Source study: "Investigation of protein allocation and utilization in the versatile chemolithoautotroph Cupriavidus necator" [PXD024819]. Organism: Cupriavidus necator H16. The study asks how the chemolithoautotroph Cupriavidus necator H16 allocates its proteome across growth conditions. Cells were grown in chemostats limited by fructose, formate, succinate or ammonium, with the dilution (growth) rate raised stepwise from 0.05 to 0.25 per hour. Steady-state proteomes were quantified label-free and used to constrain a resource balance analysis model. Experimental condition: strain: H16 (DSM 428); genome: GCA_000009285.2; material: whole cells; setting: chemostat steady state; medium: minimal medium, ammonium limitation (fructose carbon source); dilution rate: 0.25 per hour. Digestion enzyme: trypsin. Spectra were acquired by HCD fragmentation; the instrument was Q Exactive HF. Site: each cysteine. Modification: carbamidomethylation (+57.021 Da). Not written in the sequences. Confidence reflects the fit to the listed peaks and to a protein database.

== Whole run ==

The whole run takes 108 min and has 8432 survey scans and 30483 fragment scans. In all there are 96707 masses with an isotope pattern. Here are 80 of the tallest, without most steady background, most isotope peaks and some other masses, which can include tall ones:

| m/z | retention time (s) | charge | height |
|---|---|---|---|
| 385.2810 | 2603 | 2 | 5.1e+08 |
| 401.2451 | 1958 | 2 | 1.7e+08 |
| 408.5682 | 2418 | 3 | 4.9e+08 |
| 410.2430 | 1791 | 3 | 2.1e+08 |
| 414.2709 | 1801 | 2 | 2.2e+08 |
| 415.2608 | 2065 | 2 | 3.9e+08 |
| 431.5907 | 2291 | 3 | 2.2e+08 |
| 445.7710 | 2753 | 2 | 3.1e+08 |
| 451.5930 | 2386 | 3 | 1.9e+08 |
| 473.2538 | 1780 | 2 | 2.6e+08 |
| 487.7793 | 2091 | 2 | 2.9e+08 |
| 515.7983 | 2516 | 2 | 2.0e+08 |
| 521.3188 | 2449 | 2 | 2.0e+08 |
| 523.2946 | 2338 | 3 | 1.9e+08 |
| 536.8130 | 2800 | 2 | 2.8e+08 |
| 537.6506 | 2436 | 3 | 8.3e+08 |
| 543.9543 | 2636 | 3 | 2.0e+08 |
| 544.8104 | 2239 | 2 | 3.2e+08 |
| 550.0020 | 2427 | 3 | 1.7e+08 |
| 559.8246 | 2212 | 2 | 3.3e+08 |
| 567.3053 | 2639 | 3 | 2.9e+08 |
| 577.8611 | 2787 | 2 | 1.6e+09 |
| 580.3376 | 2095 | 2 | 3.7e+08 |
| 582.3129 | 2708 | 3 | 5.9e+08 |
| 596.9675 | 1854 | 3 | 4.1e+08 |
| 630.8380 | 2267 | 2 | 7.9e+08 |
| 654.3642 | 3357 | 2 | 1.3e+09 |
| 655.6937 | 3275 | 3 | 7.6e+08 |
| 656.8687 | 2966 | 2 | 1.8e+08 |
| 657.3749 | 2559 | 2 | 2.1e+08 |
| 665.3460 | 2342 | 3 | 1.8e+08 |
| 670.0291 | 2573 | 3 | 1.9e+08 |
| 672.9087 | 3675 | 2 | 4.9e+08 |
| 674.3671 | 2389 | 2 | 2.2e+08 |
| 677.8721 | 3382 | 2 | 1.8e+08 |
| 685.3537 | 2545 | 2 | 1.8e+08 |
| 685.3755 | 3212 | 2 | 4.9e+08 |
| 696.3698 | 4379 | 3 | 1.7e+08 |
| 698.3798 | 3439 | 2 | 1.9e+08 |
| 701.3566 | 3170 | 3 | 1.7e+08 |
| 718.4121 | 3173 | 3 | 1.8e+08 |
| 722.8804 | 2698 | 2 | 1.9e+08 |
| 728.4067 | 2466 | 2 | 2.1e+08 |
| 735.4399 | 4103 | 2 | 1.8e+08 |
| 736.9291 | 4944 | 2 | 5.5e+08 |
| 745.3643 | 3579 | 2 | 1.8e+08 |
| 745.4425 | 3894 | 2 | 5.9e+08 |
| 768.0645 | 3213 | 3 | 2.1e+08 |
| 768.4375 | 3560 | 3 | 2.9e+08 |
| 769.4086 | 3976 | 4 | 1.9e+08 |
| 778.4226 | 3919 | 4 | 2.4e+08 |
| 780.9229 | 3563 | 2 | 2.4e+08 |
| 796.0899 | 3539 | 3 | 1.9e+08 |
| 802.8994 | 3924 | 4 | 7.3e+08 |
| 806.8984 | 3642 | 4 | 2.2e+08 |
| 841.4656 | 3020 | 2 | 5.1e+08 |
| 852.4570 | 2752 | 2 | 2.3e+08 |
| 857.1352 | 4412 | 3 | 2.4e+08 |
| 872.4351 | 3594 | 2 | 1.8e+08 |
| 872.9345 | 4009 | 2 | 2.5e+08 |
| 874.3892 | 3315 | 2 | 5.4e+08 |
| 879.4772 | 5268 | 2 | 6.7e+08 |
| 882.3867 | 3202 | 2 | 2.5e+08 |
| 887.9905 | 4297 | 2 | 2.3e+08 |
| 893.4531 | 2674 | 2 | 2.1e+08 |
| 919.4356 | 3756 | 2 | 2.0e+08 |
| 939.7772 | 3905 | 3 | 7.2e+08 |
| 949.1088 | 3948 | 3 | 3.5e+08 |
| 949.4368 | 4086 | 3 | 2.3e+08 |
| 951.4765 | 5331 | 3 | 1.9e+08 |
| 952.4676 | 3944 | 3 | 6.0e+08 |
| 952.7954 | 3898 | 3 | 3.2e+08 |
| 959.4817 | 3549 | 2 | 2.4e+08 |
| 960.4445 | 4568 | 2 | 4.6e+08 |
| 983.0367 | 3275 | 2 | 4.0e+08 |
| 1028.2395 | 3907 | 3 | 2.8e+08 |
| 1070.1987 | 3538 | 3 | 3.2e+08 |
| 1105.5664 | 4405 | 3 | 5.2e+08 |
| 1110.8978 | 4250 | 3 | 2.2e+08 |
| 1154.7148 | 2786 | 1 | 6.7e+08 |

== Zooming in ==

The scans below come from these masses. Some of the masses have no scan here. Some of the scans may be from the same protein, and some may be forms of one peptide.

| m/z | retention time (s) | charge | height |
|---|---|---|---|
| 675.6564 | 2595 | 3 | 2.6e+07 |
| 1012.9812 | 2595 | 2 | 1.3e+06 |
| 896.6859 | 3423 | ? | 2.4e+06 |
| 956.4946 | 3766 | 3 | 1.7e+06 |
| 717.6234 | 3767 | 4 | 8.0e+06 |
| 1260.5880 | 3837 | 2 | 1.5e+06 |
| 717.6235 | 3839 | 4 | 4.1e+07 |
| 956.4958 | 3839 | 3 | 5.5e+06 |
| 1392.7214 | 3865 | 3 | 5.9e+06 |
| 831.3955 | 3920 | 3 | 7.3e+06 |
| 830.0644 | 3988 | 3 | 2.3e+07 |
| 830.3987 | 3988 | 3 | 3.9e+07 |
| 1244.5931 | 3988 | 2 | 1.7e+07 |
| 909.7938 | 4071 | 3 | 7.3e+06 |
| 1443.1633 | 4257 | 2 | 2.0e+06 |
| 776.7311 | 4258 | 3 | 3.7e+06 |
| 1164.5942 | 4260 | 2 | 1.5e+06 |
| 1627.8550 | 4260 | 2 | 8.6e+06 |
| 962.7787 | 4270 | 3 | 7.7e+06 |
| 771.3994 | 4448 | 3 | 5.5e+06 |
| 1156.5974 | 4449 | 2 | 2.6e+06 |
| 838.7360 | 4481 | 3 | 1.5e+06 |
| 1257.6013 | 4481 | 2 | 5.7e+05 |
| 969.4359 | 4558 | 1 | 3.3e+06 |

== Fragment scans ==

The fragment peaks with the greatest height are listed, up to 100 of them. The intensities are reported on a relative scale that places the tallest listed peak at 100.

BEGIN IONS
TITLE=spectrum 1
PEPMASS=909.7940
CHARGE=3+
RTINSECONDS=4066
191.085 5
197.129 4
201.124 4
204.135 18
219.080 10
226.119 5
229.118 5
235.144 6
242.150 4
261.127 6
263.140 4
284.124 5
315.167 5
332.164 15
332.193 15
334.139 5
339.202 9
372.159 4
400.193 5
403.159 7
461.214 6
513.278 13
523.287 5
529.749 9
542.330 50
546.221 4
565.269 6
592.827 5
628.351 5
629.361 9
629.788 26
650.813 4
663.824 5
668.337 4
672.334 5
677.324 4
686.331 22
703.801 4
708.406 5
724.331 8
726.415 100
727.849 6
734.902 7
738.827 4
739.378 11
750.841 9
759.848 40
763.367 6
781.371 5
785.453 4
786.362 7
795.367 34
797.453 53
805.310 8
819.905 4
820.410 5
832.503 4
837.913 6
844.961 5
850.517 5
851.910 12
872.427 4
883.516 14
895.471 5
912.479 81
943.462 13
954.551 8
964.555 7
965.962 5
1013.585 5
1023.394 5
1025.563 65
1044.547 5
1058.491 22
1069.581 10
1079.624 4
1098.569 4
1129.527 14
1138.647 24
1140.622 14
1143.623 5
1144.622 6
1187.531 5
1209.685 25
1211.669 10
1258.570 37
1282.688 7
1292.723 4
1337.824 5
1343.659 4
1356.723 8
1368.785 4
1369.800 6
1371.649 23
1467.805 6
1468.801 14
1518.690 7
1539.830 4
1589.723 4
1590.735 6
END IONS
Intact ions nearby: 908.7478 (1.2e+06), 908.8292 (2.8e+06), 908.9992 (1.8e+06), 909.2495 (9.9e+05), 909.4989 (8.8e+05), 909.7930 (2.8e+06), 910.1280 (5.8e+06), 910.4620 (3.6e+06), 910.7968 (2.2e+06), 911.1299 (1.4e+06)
Peak labels:
ion	m/z
y2 +GK	204.135
y3 +Q	332.193
y5 +PL	542.330
y6 +S	629.361
y7 +P	726.415
y8 +A	797.453
y9 +D	912.479
y10 +L	1025.563
y11 +L	1138.647
y12 +A	1209.685
y13 +M[+15.9949]	1356.723
b4	400.193
b5 +L	513.278
b7 +PE	739.378
b9 +GF	943.462
b10 +D	1058.491
b10²⁺	529.749
b11 +A	1129.527
b11²⁺	565.269
b12 +E	1258.570
b12²⁺	629.788
b13 +L	1371.649
b13²⁺	686.331
b14 +M[+15.9949]	1518.690
b14²⁺	759.848
b15 +A	1589.723
b15²⁺	795.367
b16²⁺ +L	851.910
b18²⁺ +LD	965.962
y3-NH3	315.167
y7-H2O	708.406
y13-CH4SO	1292.723
b13-H2O²⁺	677.324
b14-H2O²⁺	750.841
b15-H2O²⁺	786.362
a13	1343.659
M[+15.9949]A-CO internal	191.085
LD-CO internal	201.124
M[+15.9949]A internal	219.080
LD internal	229.118
LQ internal	242.150
LM[+15.9949] internal	261.127
PEG internal	284.124
LM[+15.9949]A internal	332.164
EGF internal	334.139
PLQ internal	339.202
PSPLQ internal	523.287
PEGFD internal	546.221
b15 M+1	1590.735
Peptide call: ADGRLPEGFDAELM[+15.9949]ALLDAPSPLQGK
Match confidence: firm

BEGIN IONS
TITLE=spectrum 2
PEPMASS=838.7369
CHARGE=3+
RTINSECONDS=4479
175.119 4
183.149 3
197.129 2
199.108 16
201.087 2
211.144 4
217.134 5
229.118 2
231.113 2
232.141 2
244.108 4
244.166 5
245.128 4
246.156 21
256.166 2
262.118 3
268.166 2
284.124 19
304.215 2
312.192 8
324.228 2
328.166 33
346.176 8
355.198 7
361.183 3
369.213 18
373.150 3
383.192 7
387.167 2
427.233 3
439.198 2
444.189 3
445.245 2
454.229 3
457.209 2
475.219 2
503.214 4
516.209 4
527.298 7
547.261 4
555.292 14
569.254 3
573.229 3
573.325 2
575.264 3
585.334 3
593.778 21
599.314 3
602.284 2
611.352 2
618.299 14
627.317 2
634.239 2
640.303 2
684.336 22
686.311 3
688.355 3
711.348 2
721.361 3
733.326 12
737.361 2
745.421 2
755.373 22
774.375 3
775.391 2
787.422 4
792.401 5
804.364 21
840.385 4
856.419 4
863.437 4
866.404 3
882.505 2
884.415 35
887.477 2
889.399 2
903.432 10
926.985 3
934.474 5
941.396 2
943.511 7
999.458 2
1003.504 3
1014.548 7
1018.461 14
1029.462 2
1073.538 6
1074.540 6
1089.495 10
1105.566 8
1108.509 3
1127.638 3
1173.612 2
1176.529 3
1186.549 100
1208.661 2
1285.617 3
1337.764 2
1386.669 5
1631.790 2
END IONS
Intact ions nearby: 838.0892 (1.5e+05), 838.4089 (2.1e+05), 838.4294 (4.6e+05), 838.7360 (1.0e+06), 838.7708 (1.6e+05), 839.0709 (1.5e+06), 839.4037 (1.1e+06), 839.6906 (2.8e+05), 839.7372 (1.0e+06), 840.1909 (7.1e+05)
Peak labels:
ion	m/z
y1 +R	175.119
y2 +A	246.156
y3 +D	361.183
y4 +W	547.261
y5 +A	618.299
y6 +D	733.326
y7 +A	804.364
y8 +V	903.432
y9 +D	1018.461
y10 +A	1089.495
y11 +P	1186.549
y11²⁺	593.778
y12 +V	1285.617
y13 +T	1386.669
b2 +[+26.0157]-TA	199.108
b3 +L	312.192
b4 +G	369.213
b5 +W	555.292
b6 +E	684.336
b7 +A	755.373
b8 +E	884.415
b7-H2O	737.361
b8-H2O	866.404
a5	527.298
a8	856.419
VP internal	197.129
EA internal	201.087
PF-CO internal	217.134
GW internal	244.108
PF internal	245.128
VPA internal	268.166
PAD internal	284.124
PFT-H2O internal	328.166
PFT internal	346.176
GWE internal	373.150
VPAD internal	383.192
WEA internal	387.167
GWEA internal	444.189
PFTV internal	445.245
PADVA internal	454.229
EPFT internal	475.219
WEAE internal	516.209
PADVAD internal	569.254
Peptide call: [+26.0157]-TALGWEAEPFTVPADVADAWDAR
Match confidence: good

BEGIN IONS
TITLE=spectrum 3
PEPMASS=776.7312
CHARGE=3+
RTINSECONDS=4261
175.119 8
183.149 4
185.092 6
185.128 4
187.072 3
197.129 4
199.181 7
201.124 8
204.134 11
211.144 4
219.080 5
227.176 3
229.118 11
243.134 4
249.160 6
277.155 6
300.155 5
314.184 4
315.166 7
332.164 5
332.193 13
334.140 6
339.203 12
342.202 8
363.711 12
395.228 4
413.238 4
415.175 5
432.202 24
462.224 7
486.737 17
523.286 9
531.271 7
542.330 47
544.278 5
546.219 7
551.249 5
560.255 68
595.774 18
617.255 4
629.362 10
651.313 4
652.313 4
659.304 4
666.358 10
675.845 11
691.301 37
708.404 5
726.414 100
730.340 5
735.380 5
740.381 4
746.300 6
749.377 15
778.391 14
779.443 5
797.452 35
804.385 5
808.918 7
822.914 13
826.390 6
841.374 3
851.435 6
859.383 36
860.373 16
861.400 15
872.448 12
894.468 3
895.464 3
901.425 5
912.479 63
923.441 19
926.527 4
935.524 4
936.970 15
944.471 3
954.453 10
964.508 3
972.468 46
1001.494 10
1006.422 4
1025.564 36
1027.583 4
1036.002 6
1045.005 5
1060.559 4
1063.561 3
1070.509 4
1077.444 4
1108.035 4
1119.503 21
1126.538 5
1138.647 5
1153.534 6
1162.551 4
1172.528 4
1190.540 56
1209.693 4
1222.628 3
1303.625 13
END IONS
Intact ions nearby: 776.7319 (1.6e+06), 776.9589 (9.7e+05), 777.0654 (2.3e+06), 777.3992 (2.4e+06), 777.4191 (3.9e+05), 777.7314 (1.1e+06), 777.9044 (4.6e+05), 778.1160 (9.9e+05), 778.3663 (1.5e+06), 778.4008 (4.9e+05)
Against scan 1, this peptide measures about 399.19 Da lighter. The peaks in common include scan 1's y5, y6, y7, y8, y9, y10, y11 and y12. Shifted by that mass: scan 1's b9 to 544.278 (b5 here), b10 to 659.304 (b6 here), b11 to 730.340 (b7 here), b12 to 859.383 (b8 here), b13 to 972.468 (b9 here).
Peak labels:
ion	m/z
y2 +GK	204.134
y3 +Q	332.193
y5 +PL	542.330
y6 +S	629.362
y7 +P	726.414
y7²⁺	363.711
y8 +A	797.452
y9 +D	912.479
y10 +L	1025.564
y11 +L	1138.647
y12 +A	1209.693
b2 +LP	211.144
b5 +EGF	544.278
b6 +D	659.304
b7 +A	730.340
b8 +E	859.383
b9 +L	972.468
b10 +M[+15.9949]	1119.503
b11 +A	1190.540
b12 +L	1303.625
y3-H2O	314.184
y3-NH3	315.166
y7-H2O	708.404
y8-H2O	779.443
y9-H2O	894.468
b8-H2O	841.374
b9-H2O	954.453
b11-CH4SO	1126.538
b11-H2O	1172.528
a2	183.149
a9	944.471
a11	1162.551
PS internal	185.092
AL internal	185.128
EG internal	187.072
LL-CO internal	199.181
LD-CO internal	201.124
M[+15.9949]A internal	219.080
LL internal	227.176
LD internal	229.118
EL internal	243.134
LDA internal	300.155
LM[+15.9949]A internal	332.164
EGF internal	334.140
PLQ internal	339.203
LLD internal	342.202
PSPL internal	395.228
ALLD internal	413.238
PSPLQ internal	523.286
PEGFD internal	546.219
PEGFDA internal	617.255
y9-H2O M+1	895.464
Peptide call: LPEGFDAELM[+15.9949]ALLDAPSPLQGK
Match confidence: firm

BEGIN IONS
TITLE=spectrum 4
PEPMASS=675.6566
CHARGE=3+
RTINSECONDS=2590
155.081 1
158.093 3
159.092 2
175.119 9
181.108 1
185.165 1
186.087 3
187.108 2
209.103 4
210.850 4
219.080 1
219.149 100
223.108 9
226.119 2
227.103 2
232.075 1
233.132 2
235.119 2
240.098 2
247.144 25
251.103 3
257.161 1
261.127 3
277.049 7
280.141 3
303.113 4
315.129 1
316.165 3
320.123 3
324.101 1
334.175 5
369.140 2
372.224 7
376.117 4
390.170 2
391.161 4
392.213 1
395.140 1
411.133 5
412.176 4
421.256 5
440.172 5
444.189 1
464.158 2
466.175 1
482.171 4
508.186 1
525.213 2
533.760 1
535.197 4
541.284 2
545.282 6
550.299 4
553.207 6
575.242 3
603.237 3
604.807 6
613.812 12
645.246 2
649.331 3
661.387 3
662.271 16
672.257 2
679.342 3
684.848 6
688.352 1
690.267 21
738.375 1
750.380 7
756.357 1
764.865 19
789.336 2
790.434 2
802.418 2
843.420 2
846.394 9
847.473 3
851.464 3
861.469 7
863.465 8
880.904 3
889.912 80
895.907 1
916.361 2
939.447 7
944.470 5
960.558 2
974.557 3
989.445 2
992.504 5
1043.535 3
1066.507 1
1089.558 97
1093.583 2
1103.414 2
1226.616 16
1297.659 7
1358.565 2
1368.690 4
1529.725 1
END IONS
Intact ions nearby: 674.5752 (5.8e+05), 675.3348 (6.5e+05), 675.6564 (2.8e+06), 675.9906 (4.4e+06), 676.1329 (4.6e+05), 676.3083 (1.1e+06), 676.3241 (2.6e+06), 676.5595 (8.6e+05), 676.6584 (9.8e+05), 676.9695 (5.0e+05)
Peak labels:
ion	m/z
y1 +R	175.119
y3 +FV	421.256
y4 +E	550.299
y5 +E	679.342
y6 +A	750.380
y7 +L	863.465
y8 +E	992.504
y9 +P	1089.558
y9²⁺	545.282
y10 +H	1226.616
y10²⁺	613.812
y11 +A	1297.659
y11²⁺	649.331
y12 +A	1368.690
y12²⁺	684.848
y13²⁺ +C	764.865
y14²⁺ +Y	846.394
y15²⁺ +S	889.912
y16²⁺ +V	939.447
b2 +FV	247.144
b3 +S	334.175
y1-NH3	158.093
y2-NH3	257.161
y10-H2O²⁺	604.807
y13-NH3²⁺	756.357
y15-H2O²⁺	880.904
b3-H2O	316.165
a2	219.149
AH-CO internal	181.108
VS internal	187.108
AH internal	209.103
SY-CO internal	223.108
PE internal	227.103
CA internal	232.075
HP internal	235.119
SY internal	251.103
AAH internal	280.141
CAA internal	303.113
YC internal	324.101
YCA internal	395.140
SYC internal	411.133
CAAH internal	440.172
YCAA internal	466.175
SYCA internal	482.171
Peptide call: FVSYCAAHPELAEEFVR
Match confidence: firm

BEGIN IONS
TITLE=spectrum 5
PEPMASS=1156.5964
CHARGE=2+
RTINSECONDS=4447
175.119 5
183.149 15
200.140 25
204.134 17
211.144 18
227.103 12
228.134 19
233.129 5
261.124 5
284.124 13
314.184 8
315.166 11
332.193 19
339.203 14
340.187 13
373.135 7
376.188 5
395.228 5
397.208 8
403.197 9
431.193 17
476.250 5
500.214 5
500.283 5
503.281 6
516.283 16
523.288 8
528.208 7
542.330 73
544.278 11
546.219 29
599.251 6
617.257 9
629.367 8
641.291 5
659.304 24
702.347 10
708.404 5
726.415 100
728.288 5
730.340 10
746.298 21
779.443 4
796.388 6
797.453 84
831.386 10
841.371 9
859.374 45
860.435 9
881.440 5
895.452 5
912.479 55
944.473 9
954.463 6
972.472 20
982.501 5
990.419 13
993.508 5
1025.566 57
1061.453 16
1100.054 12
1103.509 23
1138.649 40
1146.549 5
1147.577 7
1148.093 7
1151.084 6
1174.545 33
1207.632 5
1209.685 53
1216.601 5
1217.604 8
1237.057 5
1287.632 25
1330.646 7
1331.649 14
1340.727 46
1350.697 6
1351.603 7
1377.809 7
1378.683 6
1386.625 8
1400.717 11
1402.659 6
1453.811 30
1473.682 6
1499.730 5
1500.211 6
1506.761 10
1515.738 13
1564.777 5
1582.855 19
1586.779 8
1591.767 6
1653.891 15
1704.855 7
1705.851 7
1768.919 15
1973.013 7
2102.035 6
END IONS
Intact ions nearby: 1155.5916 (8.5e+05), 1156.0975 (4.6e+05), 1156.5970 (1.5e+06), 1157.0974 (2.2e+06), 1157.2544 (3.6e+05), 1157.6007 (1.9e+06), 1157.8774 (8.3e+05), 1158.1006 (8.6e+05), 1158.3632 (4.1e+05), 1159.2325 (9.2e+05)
Against scan 3, the neutral mass is about 15.99 Da lighter. The peaks in common include that scan's y5, y6, y7, y8, y9, y10, y11 and y12. Shifted by that mass: that scan's b10 to 1103.509, b11 to 1174.545, b12 to 1287.632.
Peak labels:
ion	m/z
y2 +GK	204.134
y3 +Q	332.193
y5 +PL	542.330
y6 +S	629.367
y7 +P	726.415
y8 +A	797.453
y9 +D	912.479
y10 +L	1025.566
y11 +L	1138.649
y12 +A	1209.685
y13 +M	1340.727
y14 +L	1453.811
y15 +E	1582.855
y16 +A	1653.891
y17 +D	1768.919
y19 +GF	1973.013
y20 +E	2102.035
y21²⁺ +P	1100.054
b2 +LP	211.144
b3 +E	340.187
b4 +G	397.208
b5 +F	544.278
b6 +D	659.304
b7 +A	730.340
b9 +EL	972.472
b10 +M	1103.509
b11 +A	1174.545
b12 +L	1287.632
b13 +L	1400.717
b14 +D	1515.738
b15 +A	1586.779
y3-H2O	314.184
y3-NH3	315.166
y7-H2O	708.404
y8-H2O	779.443
y9-NH3	895.452
b6-H2O	641.291
b8-H2O	841.371
b9-H2O	954.463
a2	183.149
a5	516.283
a7	702.347
a9	944.473
a11	1146.549
prec-NH3²⁺	1148.093
PE internal	227.103
PEG internal	284.124
PLQ internal	339.203
PSPL internal	395.228
PEGF internal	431.193
PSPLQ internal	523.288
PEGFD internal	546.219
PEGFDA internal	617.257
Peptide call: LPEGFDAELMALLDAPSPLQGK
Match confidence: firm

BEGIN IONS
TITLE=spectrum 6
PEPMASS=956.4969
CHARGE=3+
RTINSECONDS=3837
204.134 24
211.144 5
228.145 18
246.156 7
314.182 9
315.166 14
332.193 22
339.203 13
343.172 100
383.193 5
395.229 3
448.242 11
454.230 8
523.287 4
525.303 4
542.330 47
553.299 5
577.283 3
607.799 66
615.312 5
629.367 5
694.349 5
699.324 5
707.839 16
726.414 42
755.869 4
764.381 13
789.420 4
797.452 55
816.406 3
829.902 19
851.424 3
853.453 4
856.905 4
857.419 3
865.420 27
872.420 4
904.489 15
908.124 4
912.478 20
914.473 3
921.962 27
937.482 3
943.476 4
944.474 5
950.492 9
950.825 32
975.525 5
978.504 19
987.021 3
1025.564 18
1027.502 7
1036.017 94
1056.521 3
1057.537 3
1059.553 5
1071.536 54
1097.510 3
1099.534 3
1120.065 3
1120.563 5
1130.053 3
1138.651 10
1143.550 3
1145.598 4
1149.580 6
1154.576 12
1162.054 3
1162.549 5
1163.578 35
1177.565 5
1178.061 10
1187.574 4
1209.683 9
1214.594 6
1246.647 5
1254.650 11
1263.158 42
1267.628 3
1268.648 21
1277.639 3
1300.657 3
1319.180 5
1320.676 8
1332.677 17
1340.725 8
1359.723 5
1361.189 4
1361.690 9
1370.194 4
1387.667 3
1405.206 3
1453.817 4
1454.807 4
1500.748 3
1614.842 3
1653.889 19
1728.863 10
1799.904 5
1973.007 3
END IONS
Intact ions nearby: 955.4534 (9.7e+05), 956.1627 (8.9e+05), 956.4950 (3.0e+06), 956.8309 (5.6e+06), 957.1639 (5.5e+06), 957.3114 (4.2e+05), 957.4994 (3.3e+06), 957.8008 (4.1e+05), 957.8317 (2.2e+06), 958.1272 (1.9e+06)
Relative to scan 5, the neutral mass is about 555.29 Da heavier. Recurring here: scan 5's y9, y10, y11, y12, y13, y14, y16 and y19. Moved by the same mass: that scan's b6 to 1214.594 (b11 here).
Peak labels:
ion	m/z
y2 +GK	204.134
y3 +Q	332.193
y5 +PL	542.330
y6 +S	629.367
y7 +P	726.414
y8 +A	797.452
y9 +D	912.478
y10 +L	1025.564
y11 +L	1138.651
y12 +A	1209.683
y13 +M	1340.725
y14 +L	1453.817
y16 +AE	1653.889
y19 +GFD	1973.007
y24²⁺	1263.158
y25²⁺ +D	1320.676
b2 +RA	228.145
b3 +D	343.172
b8²⁺	448.242
b11 +GFD	1214.594
b11²⁺	607.799
b13²⁺ +AE	707.839
b14²⁺ +L	764.381
b15²⁺ +M	829.902
b16²⁺ +A	865.420
b17²⁺ +L	921.962
b18²⁺ +L	978.504
b19²⁺ +D	1036.017
b20²⁺ +A	1071.536
b21²⁺ +P	1120.065
b22²⁺ +S	1163.578
b24²⁺ +PL	1268.648
b25²⁺ +Q	1332.677
b26²⁺ +G	1361.189
y3-H2O	314.182
y3-NH3	315.166
y5-NH3	525.303
y24-NH3²⁺	1254.650
b12-H2O	1267.628
b13-NH3²⁺	699.324
b14-NH3²⁺	755.869
b16-NH3²⁺	856.905
b19-NH3²⁺	1027.502
b22-H2O²⁺	1154.576
prec-H2O³⁺	950.492
prec-NH3³⁺	950.825
LP internal	211.144
PLQ internal	339.203
PSPL internal	395.229
PSPLQ internal	523.287
b21²⁺ M+1	1120.563
b26²⁺ M+1	1361.690
Peptide call: RADGRLPEGFDAELMALLDAPSPLQGK
Match confidence: firm

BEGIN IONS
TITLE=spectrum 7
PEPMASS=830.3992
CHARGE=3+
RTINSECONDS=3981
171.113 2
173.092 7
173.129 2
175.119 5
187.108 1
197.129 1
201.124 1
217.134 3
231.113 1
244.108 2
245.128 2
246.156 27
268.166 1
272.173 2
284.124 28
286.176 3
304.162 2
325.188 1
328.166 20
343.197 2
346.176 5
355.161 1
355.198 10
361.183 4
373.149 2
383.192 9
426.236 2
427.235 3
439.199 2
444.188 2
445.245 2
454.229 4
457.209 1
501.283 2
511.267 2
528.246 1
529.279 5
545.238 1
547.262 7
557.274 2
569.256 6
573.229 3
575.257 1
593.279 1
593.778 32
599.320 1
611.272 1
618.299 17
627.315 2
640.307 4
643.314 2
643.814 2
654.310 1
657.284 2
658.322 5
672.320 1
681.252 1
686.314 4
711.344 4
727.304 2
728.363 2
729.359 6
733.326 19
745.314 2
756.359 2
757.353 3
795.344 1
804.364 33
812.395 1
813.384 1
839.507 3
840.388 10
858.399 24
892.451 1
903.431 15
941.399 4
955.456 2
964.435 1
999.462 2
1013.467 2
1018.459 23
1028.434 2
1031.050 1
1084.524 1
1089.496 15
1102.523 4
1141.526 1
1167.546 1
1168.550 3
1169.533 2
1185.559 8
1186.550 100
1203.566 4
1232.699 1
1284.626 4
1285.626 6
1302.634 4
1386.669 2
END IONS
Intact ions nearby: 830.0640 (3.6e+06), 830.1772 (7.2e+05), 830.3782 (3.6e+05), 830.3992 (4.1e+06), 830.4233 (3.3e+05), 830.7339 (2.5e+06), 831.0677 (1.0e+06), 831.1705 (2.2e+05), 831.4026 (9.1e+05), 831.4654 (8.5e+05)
Peak labels:
ion	m/z
y1 +R	175.119
y2 +A	246.156
y3 +D	361.183
y4 +W	547.262
y5 +A	618.299
y6 +D	733.326
y7 +A	804.364
y8 +V	903.431
y9 +D	1018.459
y10 +A	1089.496
y11 +P	1186.550
y11²⁺	593.778
y12 +V	1285.626
y12²⁺	643.314
y13 +T	1386.669
b2 +TA	173.092
b3 +L	286.176
b4 +G	343.197
b5 +W	529.279
b6 +E	658.322
b7 +A	729.359
b8 +E	858.399
b9 +P	955.456
b10 +F	1102.523
b11 +T	1203.566
b12 +V	1302.634
y11-NH3	1169.533
b3-H2O	268.166
b4-H2O	325.188
b5-H2O	511.267
b6-H2O	640.307
b7-H2O	711.344
b8-H2O	840.388
b11-H2O	1185.559
b12-H2O	1284.626
a5	501.283
LG internal	171.113
TV-CO internal	173.129
VP internal	197.129
TV internal	201.124
PF-CO internal	217.134
GW internal	244.108
PF internal	245.128
PAD internal	284.124
PFT-H2O internal	328.166
PFT internal	346.176
GWE internal	373.149
VPAD internal	383.192
GWEA internal	444.188
PFTV internal	445.245
PADVA internal	454.229
PADVAD internal	569.256
y12²⁺ M+1	643.814
Peptide call: TALGWEAEPFTVPADVADAWDAR selected as M+1
Match confidence: firm

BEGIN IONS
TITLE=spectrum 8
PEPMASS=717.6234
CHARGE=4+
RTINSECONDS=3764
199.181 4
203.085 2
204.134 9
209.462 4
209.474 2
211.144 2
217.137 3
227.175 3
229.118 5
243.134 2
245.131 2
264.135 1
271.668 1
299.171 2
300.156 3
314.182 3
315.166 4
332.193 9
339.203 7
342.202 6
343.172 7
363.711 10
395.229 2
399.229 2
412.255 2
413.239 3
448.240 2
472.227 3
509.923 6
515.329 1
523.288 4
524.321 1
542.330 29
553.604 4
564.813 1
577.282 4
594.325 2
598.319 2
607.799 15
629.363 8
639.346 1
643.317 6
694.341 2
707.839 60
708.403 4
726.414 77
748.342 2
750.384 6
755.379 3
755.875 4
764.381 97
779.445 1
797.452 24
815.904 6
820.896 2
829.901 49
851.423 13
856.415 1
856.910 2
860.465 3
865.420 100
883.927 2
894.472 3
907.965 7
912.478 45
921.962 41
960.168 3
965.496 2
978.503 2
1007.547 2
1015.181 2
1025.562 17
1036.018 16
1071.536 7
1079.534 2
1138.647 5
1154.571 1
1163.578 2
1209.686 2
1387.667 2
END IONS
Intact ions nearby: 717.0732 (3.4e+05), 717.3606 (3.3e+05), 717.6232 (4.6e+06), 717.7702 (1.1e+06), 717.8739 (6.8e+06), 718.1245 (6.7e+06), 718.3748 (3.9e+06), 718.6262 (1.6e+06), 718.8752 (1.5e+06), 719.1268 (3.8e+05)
The same neutral mass as scan 6, in a different charge state. The peaks in common include that scan's y5, y6, y7, y8, y9, y10, y11 and y12.
Peak labels:
ion	m/z
y2 +GK	204.134
y3 +Q	332.193
y5 +PL	542.330
y5²⁺	271.668
y6 +S	629.363
y7 +P	726.414
y7²⁺	363.711
y8 +A	797.452
y8²⁺	399.229
y9 +D	912.478
y10 +L	1025.562
y11 +L	1138.647
y12 +A	1209.686
b3 +RAD	343.172
b8²⁺	448.240
b11²⁺ +GFD	607.799
b12²⁺ +A	643.317
b13²⁺ +E	707.839
b13³⁺	472.227
b14²⁺ +L	764.381
b14³⁺	509.923
b15²⁺ +M	829.901
b15³⁺	553.604
b16²⁺ +A	865.420
b16³⁺	577.282
b17²⁺ +L	921.962
b18²⁺ +L	978.503
b19²⁺ +D	1036.018
b20²⁺ +A	1071.536
b22²⁺ +PS	1163.578
y3-H2O	314.182
y3-NH3	315.166
y7-H2O	708.403
y8-H2O	779.445
y9-H2O	894.472
y10-H2O	1007.547
b14-H2O²⁺	755.379
b15-H2O²⁺	820.896
b16-H2O²⁺	856.415
b16-NH3²⁺	856.910
b22-H2O²⁺	1154.571
LL-CO internal	199.181
MA internal	203.085
LP internal	211.144
LM-CO internal	217.137
LL internal	227.175
LD internal	229.118
EL internal	243.134
LM internal	245.131
LQG internal	299.171
LDA internal	300.156
PLQ internal	339.203
LLD internal	342.202
PSPL internal	395.229
ALLD internal	413.239
PSPLQ internal	523.288
b14-H2O²⁺ M+1	755.875
Peptide call: RADGRLPEGFDAELMALLDAPSPLQGK
Match confidence: firm

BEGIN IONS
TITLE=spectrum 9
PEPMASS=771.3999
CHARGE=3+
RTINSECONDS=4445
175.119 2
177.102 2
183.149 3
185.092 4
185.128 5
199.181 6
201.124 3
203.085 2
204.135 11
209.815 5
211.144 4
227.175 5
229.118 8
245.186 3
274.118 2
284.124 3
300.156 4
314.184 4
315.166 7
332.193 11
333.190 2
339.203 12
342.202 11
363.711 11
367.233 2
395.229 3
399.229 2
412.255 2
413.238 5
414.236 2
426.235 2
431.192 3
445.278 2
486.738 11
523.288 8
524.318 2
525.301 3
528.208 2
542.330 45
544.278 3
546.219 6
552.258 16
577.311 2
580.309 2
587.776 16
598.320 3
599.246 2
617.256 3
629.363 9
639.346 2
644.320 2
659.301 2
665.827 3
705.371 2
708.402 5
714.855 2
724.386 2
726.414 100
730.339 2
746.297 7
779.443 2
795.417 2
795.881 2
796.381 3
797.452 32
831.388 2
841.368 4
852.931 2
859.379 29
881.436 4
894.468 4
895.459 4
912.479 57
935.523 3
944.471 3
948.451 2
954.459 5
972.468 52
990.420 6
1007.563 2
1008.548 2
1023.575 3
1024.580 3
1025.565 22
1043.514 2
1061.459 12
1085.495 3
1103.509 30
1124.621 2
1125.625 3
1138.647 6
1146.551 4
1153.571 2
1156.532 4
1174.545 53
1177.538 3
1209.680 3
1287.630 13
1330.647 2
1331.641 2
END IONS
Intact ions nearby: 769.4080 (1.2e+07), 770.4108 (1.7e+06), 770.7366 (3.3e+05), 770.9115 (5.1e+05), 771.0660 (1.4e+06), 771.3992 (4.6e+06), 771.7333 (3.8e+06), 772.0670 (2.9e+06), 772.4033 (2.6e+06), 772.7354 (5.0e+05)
The same neutral mass as scan 5, in a different charge state and at about the same time. Shared peaks include scan 5's y5, y6, y7, y8, y9, y10, y11 and y12.
Peak labels:
ion	m/z
y2 +GK	204.135
y3 +Q	332.193
y4 +L	445.278
y5 +P	542.330
y6 +S	629.363
y7 +P	726.414
y7²⁺	363.711
y8 +A	797.452
y8²⁺	399.229
y9 +D	912.479
y10 +L	1025.565
y11 +L	1138.647
y12 +A	1209.680
b2 +LP	211.144
b5 +EGF	544.278
b6 +D	659.301
b7 +A	730.339
b8 +E	859.379
b9 +L	972.468
b10 +M	1103.509
b11 +A	1174.545
b12 +L	1287.630
y3-H2O	314.184
y3-NH3	315.166
y5-NH3	525.301
y7-H2O	708.402
y8-H2O	779.443
y9-H2O	894.468
y9-NH3	895.459
b8-H2O	841.368
b9-H2O	954.459
b10-H2O	1085.495
b11-H2O	1156.532
a2	183.149
a8	831.388
a9	944.471
a11	1146.551
PS internal	185.092
AL internal	185.128
LL-CO internal	199.181
LD-CO internal	201.124
MA internal	203.085
LL internal	227.175
LD internal	229.118
PEG internal	284.124
LDA internal	300.156
PLQ internal	339.203
LLD internal	342.202
PSPL internal	395.229
ALLD internal	413.238
SPLQ internal	426.235
PEGF internal	431.192
PSPLQ internal	523.288
PEGFD internal	546.219
PSPLQG internal	580.309
PEGFDA internal	617.256
Peptide call: LPEGFDAELMALLDAPSPLQGK
Match confidence: firm

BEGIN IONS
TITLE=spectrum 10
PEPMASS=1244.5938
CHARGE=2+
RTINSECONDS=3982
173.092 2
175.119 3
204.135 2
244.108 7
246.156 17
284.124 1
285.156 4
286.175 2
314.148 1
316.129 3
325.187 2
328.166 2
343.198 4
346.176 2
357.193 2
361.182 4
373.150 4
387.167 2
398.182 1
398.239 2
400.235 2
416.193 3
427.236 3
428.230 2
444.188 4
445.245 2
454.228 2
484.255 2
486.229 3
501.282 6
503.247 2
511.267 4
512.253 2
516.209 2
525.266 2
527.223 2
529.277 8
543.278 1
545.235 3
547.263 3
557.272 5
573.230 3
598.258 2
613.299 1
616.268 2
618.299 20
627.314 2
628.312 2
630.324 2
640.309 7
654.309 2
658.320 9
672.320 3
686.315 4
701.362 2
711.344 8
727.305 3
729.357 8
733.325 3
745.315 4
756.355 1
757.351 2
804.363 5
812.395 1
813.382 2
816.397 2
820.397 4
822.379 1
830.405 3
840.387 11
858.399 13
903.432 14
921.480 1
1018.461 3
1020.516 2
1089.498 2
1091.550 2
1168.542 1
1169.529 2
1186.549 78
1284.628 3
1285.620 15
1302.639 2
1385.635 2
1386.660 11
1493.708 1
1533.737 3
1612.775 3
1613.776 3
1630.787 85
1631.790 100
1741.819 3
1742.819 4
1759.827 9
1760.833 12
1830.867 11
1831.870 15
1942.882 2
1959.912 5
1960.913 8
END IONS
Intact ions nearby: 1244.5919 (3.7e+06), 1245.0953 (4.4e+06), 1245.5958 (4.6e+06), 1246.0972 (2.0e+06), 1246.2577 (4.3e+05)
Against scan 2, the neutral mass is about 26.02 Da lighter. Shared peaks include scan 2's y6, y7, y8, y9, y10, y11, y12 and y13. Moved by the same mass: that scan's b2 to 173.092, b3 to 286.175, b4 to 343.198, b5 to 529.277, b6 to 658.320.
Peak labels:
ion	m/z
y1 +R	175.119
y2 +A	246.156
y3 +D	361.182
y4 +W	547.263
y5 +A	618.299
y6 +D	733.325
y7 +A	804.363
y8 +V	903.432
y9 +D	1018.461
y10 +A	1089.498
y11 +P	1186.549
y12 +V	1285.620
y13 +T	1386.660
y14 +F	1533.737
y15 +P	1630.787
y16 +E	1759.827
y17 +A	1830.867
y18 +E	1959.912
b2 +TA	173.092
b3 +L	286.175
b4 +G	343.198
b5 +W	529.277
b6 +E	658.320
b7 +A	729.357
b8 +E	858.399
b12	1302.639
y11-H2O	1168.542
y11-NH3	1169.529
y15-H2O	1612.775
y16-H2O	1741.819
y18-NH3	1942.882
b4-H2O	325.187
b5-H2O	511.267
b6-H2O	640.309
b7-H2O	711.344
b8-H2O	840.387
b12-H2O	1284.628
a5	501.282
a6	630.324
a7	701.362
a8	830.405
GW internal	244.108
PAD internal	284.124
WE internal	316.129
PFT-H2O internal	328.166
PFT internal	346.176
LGW internal	357.193
GWE internal	373.150
WEA internal	387.167
ALGW internal	428.230
GWEA internal	444.188
PFTV internal	445.245
PADVA internal	454.228
WEAE internal	516.209
y15-H2O M+1	1613.776
y15 M+1	1631.790
y16-H2O M+1	1742.819
y16 M+1	1760.833
y17 M+1	1831.870
y18 M+1	1960.913
Peptide call: TALGWEAEPFTVPADVADAWDAR
Match confidence: firm

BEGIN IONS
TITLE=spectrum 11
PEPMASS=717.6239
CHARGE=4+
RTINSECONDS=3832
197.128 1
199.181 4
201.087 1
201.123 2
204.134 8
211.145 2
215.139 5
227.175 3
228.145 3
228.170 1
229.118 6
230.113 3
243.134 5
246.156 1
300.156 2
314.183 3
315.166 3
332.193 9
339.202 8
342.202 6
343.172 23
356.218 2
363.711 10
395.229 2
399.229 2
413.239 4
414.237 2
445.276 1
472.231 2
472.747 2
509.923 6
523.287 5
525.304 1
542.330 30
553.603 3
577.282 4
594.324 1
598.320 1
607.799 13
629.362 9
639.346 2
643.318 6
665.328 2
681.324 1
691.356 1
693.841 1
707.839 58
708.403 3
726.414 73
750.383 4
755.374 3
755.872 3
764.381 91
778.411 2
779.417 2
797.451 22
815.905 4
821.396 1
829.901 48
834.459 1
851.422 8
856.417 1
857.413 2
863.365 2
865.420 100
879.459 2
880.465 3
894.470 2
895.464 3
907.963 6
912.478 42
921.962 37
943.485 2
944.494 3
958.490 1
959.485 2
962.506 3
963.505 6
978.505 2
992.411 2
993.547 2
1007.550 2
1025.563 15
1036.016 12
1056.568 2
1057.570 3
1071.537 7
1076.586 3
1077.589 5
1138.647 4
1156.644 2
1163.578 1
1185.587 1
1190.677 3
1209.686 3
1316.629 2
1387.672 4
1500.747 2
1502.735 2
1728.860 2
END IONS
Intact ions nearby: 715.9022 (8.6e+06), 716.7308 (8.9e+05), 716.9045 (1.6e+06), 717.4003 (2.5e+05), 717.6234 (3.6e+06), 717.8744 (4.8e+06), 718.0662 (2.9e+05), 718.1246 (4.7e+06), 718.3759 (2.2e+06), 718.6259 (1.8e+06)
Same precursor as scan 8. The peaks in common include that scan's y7, y7²⁺, y8, y8²⁺, y9, y10, y11 and y12.
Peak labels:
ion	m/z
y2 +GK	204.134
y3 +Q	332.193
y4 +L	445.276
y5 +P	542.330
y6 +S	629.362
y7 +P	726.414
y7²⁺	363.711
y8 +A	797.451
y8²⁺	399.229
y9 +D	912.478
y10 +L	1025.563
y11 +L	1138.647
y12 +A	1209.686
y18²⁺	958.490
b2 +RA	228.145
b3 +D	343.172
b11²⁺	607.799
b12²⁺ +A	643.318
b13²⁺ +E	707.839
b13³⁺	472.231
b14²⁺ +L	764.381
b14³⁺	509.923
b15²⁺ +M	829.901
b15³⁺	553.603
b16²⁺ +A	865.420
b16³⁺	577.282
b17²⁺ +L	921.962
b18²⁺ +L	978.505
b19²⁺ +D	1036.016
b20²⁺ +A	1071.537
b22²⁺ +PS	1163.578
y3-H2O	314.183
y3-NH3	315.166
y5-NH3	525.304
y7-H2O	708.403
y9-H2O	894.470
y10-H2O	1007.550
b14-H2O²⁺	755.374
b14-NH3²⁺	755.872
b16-H2O²⁺	856.417
LL-CO internal	199.181
AE internal	201.087
LD-CO internal	201.123
LP internal	211.145
EL-CO internal	215.139
LL internal	227.175
LD internal	229.118
EL internal	243.134
LDA internal	300.156
PLQ internal	339.202
LLD internal	342.202
PSPL internal	395.229
ALLD internal	413.239
PSPLQ internal	523.287
Peptide call: RADGRLPEGFDAELMALLDAPSPLQGK
Match confidence: firm

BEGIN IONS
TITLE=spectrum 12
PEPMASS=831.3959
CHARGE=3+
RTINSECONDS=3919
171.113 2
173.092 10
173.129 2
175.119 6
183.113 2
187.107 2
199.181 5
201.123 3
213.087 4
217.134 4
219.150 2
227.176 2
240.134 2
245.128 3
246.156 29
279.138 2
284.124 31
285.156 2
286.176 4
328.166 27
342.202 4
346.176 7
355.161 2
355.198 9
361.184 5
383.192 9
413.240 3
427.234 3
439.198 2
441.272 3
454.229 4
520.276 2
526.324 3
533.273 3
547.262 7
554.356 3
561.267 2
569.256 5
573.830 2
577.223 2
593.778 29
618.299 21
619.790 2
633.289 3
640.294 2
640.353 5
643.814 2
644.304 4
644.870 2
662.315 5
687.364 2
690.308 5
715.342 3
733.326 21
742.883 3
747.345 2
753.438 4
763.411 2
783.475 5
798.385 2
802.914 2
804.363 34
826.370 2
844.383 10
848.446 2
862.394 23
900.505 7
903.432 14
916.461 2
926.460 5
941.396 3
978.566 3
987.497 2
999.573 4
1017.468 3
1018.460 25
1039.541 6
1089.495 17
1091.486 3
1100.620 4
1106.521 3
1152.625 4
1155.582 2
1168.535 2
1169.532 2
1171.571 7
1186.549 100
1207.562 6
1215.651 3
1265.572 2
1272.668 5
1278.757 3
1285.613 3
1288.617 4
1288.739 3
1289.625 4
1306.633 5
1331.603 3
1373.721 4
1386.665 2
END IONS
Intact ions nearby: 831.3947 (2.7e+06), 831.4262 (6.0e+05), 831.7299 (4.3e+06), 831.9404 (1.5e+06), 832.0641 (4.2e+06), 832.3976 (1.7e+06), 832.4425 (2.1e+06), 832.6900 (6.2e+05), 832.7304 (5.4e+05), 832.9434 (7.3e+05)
Compared with scan 10, the neutral mass is about 3.99 Da heavier. The peaks in common include scan 10's y6, y7, y8, y9, y10, y11, y12 and y13. Moved by the same mass: scan 10's b5 to 533.273, b6 to 662.315, b8 to 862.394, b12 to 1306.633.
Peak labels:
ion	m/z
y1 +R	175.119
y2 +A	246.156
y3 +D	361.184
y4 +W	547.262
y5 +A	618.299
y6 +D	733.326
y7 +A	804.363
y8 +V	903.432
y9 +D	1018.460
y10 +A	1089.495
y11 +P	1186.549
y11²⁺	593.778
y12 +V	1285.613
y13 +T	1386.665
b2 +TA	173.092
b3 +L	286.176
b5 +GW[+3.9949]	533.273
b6 +E	662.315
b8 +AE	862.394
b10 +PF	1106.521
b11 +T	1207.562
b12 +V	1306.633
y11-H2O	1168.535
y11-NH3	1169.532
b6-H2O	644.304
b7-H2O	715.342
b8-H2O	844.383
b12-H2O	1288.617
LG internal	171.113
TV-CO internal	173.129
TV-H2O internal	183.113
TV internal	201.123
PF-CO internal	217.134
PF internal	245.128
PAD internal	284.124
PFT-H2O internal	328.166
PFT internal	346.176
VPAD internal	383.192
PADVA internal	454.229
PADVAD internal	569.256
b12-H2O M+1	1289.625
Peptide call: TALGW[+3.9949]EAEPFTVPADVADAWDAR
Match confidence: good

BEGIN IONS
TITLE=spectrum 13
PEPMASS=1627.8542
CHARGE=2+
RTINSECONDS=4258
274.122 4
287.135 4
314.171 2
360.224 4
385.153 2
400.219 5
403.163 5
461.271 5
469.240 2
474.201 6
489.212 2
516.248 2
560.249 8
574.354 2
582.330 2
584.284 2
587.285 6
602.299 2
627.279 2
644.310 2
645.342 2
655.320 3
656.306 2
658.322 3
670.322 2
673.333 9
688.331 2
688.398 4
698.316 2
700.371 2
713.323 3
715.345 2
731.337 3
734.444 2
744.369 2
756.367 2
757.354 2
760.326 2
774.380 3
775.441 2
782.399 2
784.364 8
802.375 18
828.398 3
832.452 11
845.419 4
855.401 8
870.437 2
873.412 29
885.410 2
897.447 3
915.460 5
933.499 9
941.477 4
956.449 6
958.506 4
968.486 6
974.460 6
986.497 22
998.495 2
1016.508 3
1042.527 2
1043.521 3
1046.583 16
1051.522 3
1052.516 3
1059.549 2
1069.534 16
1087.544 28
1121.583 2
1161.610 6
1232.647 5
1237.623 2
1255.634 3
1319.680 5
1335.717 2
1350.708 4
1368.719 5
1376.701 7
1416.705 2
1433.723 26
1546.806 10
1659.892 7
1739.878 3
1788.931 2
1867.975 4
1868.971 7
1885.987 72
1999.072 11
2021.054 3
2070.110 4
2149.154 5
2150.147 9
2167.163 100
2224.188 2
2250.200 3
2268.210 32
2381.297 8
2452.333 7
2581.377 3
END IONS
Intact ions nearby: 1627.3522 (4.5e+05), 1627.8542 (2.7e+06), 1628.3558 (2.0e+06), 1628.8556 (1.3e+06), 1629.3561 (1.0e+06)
Peak labels:
ion	m/z
y3 +NVK	360.224
y4 +T	461.271
y5 +L	574.354
y6 +N	688.398
y8 +GS	832.452
y9 +T	933.499
y10 +L	1046.583
y11 +D	1161.610
y12 +A	1232.647
y13 +S	1319.680
y14 +G	1376.701
y15 +G	1433.723
y16 +L	1546.806
y17 +L	1659.892
y18 +E	1788.931
y19 +P	1885.987
y20 +L	1999.072
y21 +A	2070.110
y22 +P	2167.163
y23 +T	2268.210
y24 +L	2381.297
y25 +A	2452.333
y26 +E	2581.377
b3 +ASQ	287.135
b4 +L	400.219
b5 +C	560.249
b6 +L	673.333
b7 +E	802.375
b8 +A	873.412
b9 +L	986.497
b10 +T	1087.544
b12 +PA	1255.634
b13 +L	1368.719
y15-NH3	1416.705
y19-H2O	1867.975
y19-NH3	1868.971
y22-H2O	2149.154
y22-NH3	2150.147
y23-H2O	2250.200
b6-H2O	655.320
b6-NH3	656.306
b7-H2O	784.364
b8-H2O	855.401
b9-H2O	968.486
b10-H2O	1069.534
b12-H2O	1237.623
b13-H2O	1350.708
a6	645.342
a7	774.380
a8	845.419
a9	958.506
a10	1059.549
LC internal	274.122
LEA internal	314.171
CLE-H2O internal	385.153
CLE internal	403.163
CLEA internal	474.201
SQLC internal	489.212
LCLE internal	516.248
Peptide call: ASQLCLEALTPALPELLGGSADLTGSNLTNVK selected as M+1
Match confidence: firm

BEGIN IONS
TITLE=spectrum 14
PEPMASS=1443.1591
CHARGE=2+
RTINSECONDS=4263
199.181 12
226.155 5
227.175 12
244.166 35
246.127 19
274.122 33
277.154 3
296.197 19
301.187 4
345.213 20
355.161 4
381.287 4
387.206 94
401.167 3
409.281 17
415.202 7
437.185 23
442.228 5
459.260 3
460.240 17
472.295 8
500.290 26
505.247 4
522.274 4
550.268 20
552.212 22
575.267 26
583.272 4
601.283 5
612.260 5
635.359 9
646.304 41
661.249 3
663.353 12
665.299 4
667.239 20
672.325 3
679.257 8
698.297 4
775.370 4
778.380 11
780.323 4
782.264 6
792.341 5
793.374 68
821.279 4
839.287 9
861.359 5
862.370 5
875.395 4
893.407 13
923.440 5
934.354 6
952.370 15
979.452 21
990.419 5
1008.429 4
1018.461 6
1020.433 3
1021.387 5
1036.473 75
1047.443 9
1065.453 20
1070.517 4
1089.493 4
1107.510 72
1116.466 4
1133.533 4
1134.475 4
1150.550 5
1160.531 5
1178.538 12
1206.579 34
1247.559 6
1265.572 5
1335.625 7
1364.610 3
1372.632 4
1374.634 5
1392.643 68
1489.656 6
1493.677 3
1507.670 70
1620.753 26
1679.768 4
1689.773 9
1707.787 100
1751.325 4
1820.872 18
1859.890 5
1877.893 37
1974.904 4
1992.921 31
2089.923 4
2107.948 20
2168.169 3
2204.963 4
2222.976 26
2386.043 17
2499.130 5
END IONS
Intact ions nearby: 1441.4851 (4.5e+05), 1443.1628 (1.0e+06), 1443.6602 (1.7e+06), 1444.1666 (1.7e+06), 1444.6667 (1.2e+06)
Peak labels:
ion	m/z
y2 +PK	244.166
y3 +T	345.213
y4 +D	460.240
y5 +D	575.267
y6 +A	646.304
y7 +F	793.374
y8 +W	979.452
y9 +G	1036.473
y10 +A	1107.510
y11 +V	1206.579
y12 +E	1335.625
y13 +G	1392.643
y14 +D	1507.670
y15 +I	1620.753
y16 +S	1707.787
y17 +I	1820.872
y18 +G	1877.893
y19 +N[+0.9840]	1992.921
y20 +D	2107.948
y21 +D	2222.976
y22 +Y	2386.043
y23 +L	2499.130
b2 +LI	227.175
b3 +C	387.206
b4 +L	500.290
b5 +Y	663.353
b6 +D	778.380
b7 +D	893.407
b8 +N[+0.9840]	1008.429
b9 +G	1065.453
b10 +I	1178.538
b11 +S	1265.572
b13 +ID	1493.677
y2-H2O	226.155
y4-H2O	442.228
y9-H2O	1018.461
y10-H2O	1089.493
y13-H2O	1374.634
y14-H2O	1489.656
y16-H2O	1689.773
y18-H2O	1859.890
y19-H2O	1974.904
y20-H2O	2089.923
y21-H2O	2204.963
b7-H2O	875.395
b8-H2O	990.419
b9-H2O	1047.443
b10-H2O	1160.531
b11-H2O	1247.559
a2	199.181
a4	472.295
a5	635.359
a10	1150.550
IC-CO internal	246.127
IC internal	274.122
LY internal	277.154
DN[+0.9840]GI internal	401.167
CLY internal	437.185
ICLY internal	550.268
CLYD internal	552.212
Peptide call: LICLYDDN[+0.9840]GISIDGEVAGWFADDTPK
Match confidence: firm

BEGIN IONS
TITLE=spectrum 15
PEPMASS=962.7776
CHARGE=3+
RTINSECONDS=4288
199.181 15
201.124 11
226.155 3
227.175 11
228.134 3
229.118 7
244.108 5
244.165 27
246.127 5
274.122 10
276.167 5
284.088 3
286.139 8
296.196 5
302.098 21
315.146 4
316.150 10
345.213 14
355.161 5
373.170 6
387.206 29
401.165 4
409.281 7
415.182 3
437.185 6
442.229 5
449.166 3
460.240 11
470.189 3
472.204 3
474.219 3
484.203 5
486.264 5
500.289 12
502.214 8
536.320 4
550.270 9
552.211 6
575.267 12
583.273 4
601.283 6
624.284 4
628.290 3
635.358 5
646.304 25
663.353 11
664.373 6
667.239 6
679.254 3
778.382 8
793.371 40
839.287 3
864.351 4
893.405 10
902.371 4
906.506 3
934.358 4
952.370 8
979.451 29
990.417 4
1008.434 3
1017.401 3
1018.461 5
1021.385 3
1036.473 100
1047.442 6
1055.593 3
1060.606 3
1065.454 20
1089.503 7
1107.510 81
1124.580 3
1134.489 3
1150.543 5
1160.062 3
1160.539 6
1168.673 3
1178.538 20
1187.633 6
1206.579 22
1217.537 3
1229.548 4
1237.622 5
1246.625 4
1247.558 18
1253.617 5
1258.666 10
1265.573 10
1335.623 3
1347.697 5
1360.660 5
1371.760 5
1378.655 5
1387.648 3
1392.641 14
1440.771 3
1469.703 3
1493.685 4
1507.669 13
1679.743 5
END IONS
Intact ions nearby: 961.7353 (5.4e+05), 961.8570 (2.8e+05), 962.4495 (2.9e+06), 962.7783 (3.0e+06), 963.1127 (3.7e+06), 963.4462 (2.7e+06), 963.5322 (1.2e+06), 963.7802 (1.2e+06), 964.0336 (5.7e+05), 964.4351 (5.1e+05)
Peak labels:
ion	m/z
y2 +PK	244.165
y3 +T	345.213
y4 +D	460.240
y5 +D	575.267
y6 +A	646.304
y7 +F	793.371
y8 +W	979.451
y9 +G	1036.473
y10 +A	1107.510
y11 +V	1206.579
y12 +E	1335.623
y13 +G	1392.641
y14 +D	1507.669
b2 +LI	227.175
b3 +C	387.206
b4 +L	500.289
b5 +Y	663.353
b6 +D	778.382
b7 +D	893.405
b8 +N[+0.9840]	1008.434
b9 +G	1065.454
b10 +I	1178.538
b11 +S	1265.573
b12 +I	1378.655
b13 +D	1493.685
b15 +GE	1679.743
y2-H2O	226.155
y4-H2O	442.229
y6-H2O	628.290
y6-NH3²⁺	315.146
y9-H2O	1018.461
y10-H2O	1089.503
b8-H2O	990.417
b9-H2O	1047.442
b10-H2O	1160.539
b11-H2O	1247.558
a2	199.181
a5	635.358
a10	1150.543
IS internal	201.124
VAG internal	228.134
ID internal	229.118
GW internal	244.108
IC-CO internal	246.127
IC internal	274.122
DGE-H2O internal	284.088
N[+0.9840]GI internal	286.139
DGE internal	302.098
SID internal	316.150
N[+0.9840]GIS internal	373.170
DN[+0.9840]GI internal	401.165
IDGE internal	415.182
CLY internal	437.185
FADD internal	449.166
ICLY internal	550.270
CLYD internal	552.211
Peptide call: LICLYDDN[+0.9840]GISIDGEVAGWFADDTPK selected as M+1
Match confidence: good

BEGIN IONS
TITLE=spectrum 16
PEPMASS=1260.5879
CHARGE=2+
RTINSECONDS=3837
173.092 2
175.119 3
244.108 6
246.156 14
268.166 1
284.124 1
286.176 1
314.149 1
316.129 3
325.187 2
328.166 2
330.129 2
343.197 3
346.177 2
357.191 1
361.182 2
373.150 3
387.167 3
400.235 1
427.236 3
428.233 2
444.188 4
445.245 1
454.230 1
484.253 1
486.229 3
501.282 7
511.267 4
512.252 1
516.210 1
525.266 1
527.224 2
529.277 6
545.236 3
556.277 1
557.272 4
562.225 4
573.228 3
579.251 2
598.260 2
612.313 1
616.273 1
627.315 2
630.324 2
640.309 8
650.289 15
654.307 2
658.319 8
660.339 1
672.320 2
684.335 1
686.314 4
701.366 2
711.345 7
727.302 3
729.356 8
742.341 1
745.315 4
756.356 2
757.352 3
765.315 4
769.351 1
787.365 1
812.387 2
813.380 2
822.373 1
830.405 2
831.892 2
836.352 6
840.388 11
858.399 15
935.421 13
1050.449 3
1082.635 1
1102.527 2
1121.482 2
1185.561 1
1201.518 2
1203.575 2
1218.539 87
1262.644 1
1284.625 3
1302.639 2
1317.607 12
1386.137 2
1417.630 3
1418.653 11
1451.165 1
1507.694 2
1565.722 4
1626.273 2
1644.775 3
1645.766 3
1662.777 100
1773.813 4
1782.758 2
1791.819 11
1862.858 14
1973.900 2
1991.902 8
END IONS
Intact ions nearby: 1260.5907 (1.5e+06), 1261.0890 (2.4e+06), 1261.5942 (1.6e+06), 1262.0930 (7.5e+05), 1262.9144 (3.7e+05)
Relative to scan 10, this peptide measures about 31.99 Da heavier. Recurring here: scan 10's b5, b6, b7, b8, b12, y1, y2 and y3. Moved by the same mass: scan 10's y4 to 579.251, y5 to 650.289, y6 to 765.315, y7 to 836.352, y8 to 935.421.
Peak labels:
ion	m/z
y1 +R	175.119
y2 +A	246.156
y3 +D	361.182
y4 +W[+31.9898]	579.251
y5 +A	650.289
y6 +D	765.315
y7 +A	836.352
y8 +V	935.421
y9 +D	1050.449
y10 +A	1121.482
y11 +P	1218.539
y12 +V	1317.607
y13 +T	1418.653
y14 +F	1565.722
y15 +P	1662.777
y15²⁺	831.892
y16 +E	1791.819
y17 +A	1862.858
y18 +E	1991.902
b2 +TA	173.092
b3 +L	286.176
b4 +G	343.197
b5 +W	529.277
b6 +E	658.319
b7 +A	729.356
b8 +E	858.399
b10 +PF	1102.527
b11 +T	1203.575
b12 +V	1302.639
y4-NH3	562.225
y11-NH3	1201.518
y15-H2O	1644.775
y16-H2O	1773.813
y18-H2O	1973.900
b3-H2O	268.166
b4-H2O	325.187
b5-H2O	511.267
b6-H2O	640.309
b7-H2O	711.345
b8-H2O	840.388
b11-H2O	1185.561
b12-H2O	1284.625
a5	501.282
a6	630.324
a7	701.366
a8	830.405
GW internal	244.108
PAD internal	284.124
WE internal	316.129
PFT-H2O internal	328.166
EAE internal	330.129
PFT internal	346.177
LGW internal	357.191
GWE internal	373.150
WEA internal	387.167
GWEA internal	444.188
PFTV internal	445.245
PADVA internal	454.230
WEAE internal	516.210
y15-H2O M+1	1645.766
Peptide call: TALGWEAEPFTVPADVADAW[+31.9898]DAR
Match confidence: good

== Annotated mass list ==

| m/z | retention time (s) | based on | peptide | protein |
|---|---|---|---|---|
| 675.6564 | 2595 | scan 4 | FVSYCAAHPELAEEFVR | cbbTC (or a close relative) |
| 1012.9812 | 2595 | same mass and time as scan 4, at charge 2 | FVSYCAAHPELAEEFVR | cbbTC (or a close relative) |
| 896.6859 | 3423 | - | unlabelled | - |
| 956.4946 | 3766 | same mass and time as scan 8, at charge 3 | RADGRLPEGFDAELMALLDAPSPLQGK | cbbTC (or a close relative) |
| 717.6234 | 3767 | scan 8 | RADGRLPEGFDAELMALLDAPSPLQGK | cbbTC (or a close relative) |
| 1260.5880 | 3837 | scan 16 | TALGWEAEPFTVPADVADAW[+31.9898]DAR | cbbTC (or a close relative) |
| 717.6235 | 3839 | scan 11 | RADGRLPEGFDAELMALLDAPSPLQGK | cbbTC (or a close relative) |
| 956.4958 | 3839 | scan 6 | RADGRLPEGFDAELMALLDAPSPLQGK | cbbTC (or a close relative) |
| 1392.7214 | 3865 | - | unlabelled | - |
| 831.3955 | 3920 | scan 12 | TALGW[+3.9949]EAEPFTVPADVADAWDAR | cbbTC (or a close relative) |
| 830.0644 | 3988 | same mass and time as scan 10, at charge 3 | TALGWEAEPFTVPADVADAWDAR | cbbTC (or a close relative) |
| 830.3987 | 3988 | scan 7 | TALGWEAEPFTVPADVADAWDAR selected as M+1 | cbbTC (or a close relative) |
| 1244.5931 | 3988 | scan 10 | TALGWEAEPFTVPADVADAWDAR | cbbTC (or a close relative) |
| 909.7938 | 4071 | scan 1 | ADGRLPEGFDAELM[+15.9949]ALLDAPSPLQGK | cbbTC (or a close relative) |
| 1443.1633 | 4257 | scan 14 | LICLYDDN[+0.9840]GISIDGEVAGWFADDTPK | cbbTC (or a close relative) |
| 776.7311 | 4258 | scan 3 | LPEGFDAELM[+15.9949]ALLDAPSPLQGK | cbbTC (or a close relative) |
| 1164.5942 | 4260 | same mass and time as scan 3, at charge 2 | LPEGFDAELM[+15.9949]ALLDAPSPLQGK | cbbTC (or a close relative) |
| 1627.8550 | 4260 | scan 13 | ASQLCLEALTPALPELLGGSADLTGSNLTNVK selected as M+1 | cbbTC (or a close relative) |
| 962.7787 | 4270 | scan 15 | LICLYDDN[+0.9840]GISIDGEVAGWFADDTPK selected as M+1 | cbbTC (or a close relative) |
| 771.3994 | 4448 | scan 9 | LPEGFDAELMALLDAPSPLQGK | cbbTC (or a close relative) |
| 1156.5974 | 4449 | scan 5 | LPEGFDAELMALLDAPSPLQGK | cbbTC (or a close relative) |
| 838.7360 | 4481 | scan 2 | [+26.0157]-TALGWEAEPFTVPADVADAWDAR | cbbTC (or a close relative) |
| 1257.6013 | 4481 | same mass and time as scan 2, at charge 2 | [+26.0157]-TALGWEAEPFTVPADVADAWDAR | cbbTC (or a close relative) |
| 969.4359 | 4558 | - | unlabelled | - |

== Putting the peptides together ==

- Scans 1, 2, 3, 4, 5, 6, 7, 8, 9, 10, 11, 12, 13, 14, 15 and 16: 7 peptides of Transketolase, chromosomal (cbbTC, P21725). These scans cover residues 184-209, 281-303, 317-360 and 366-397 of its 670 residues. Each could also come from a close relative.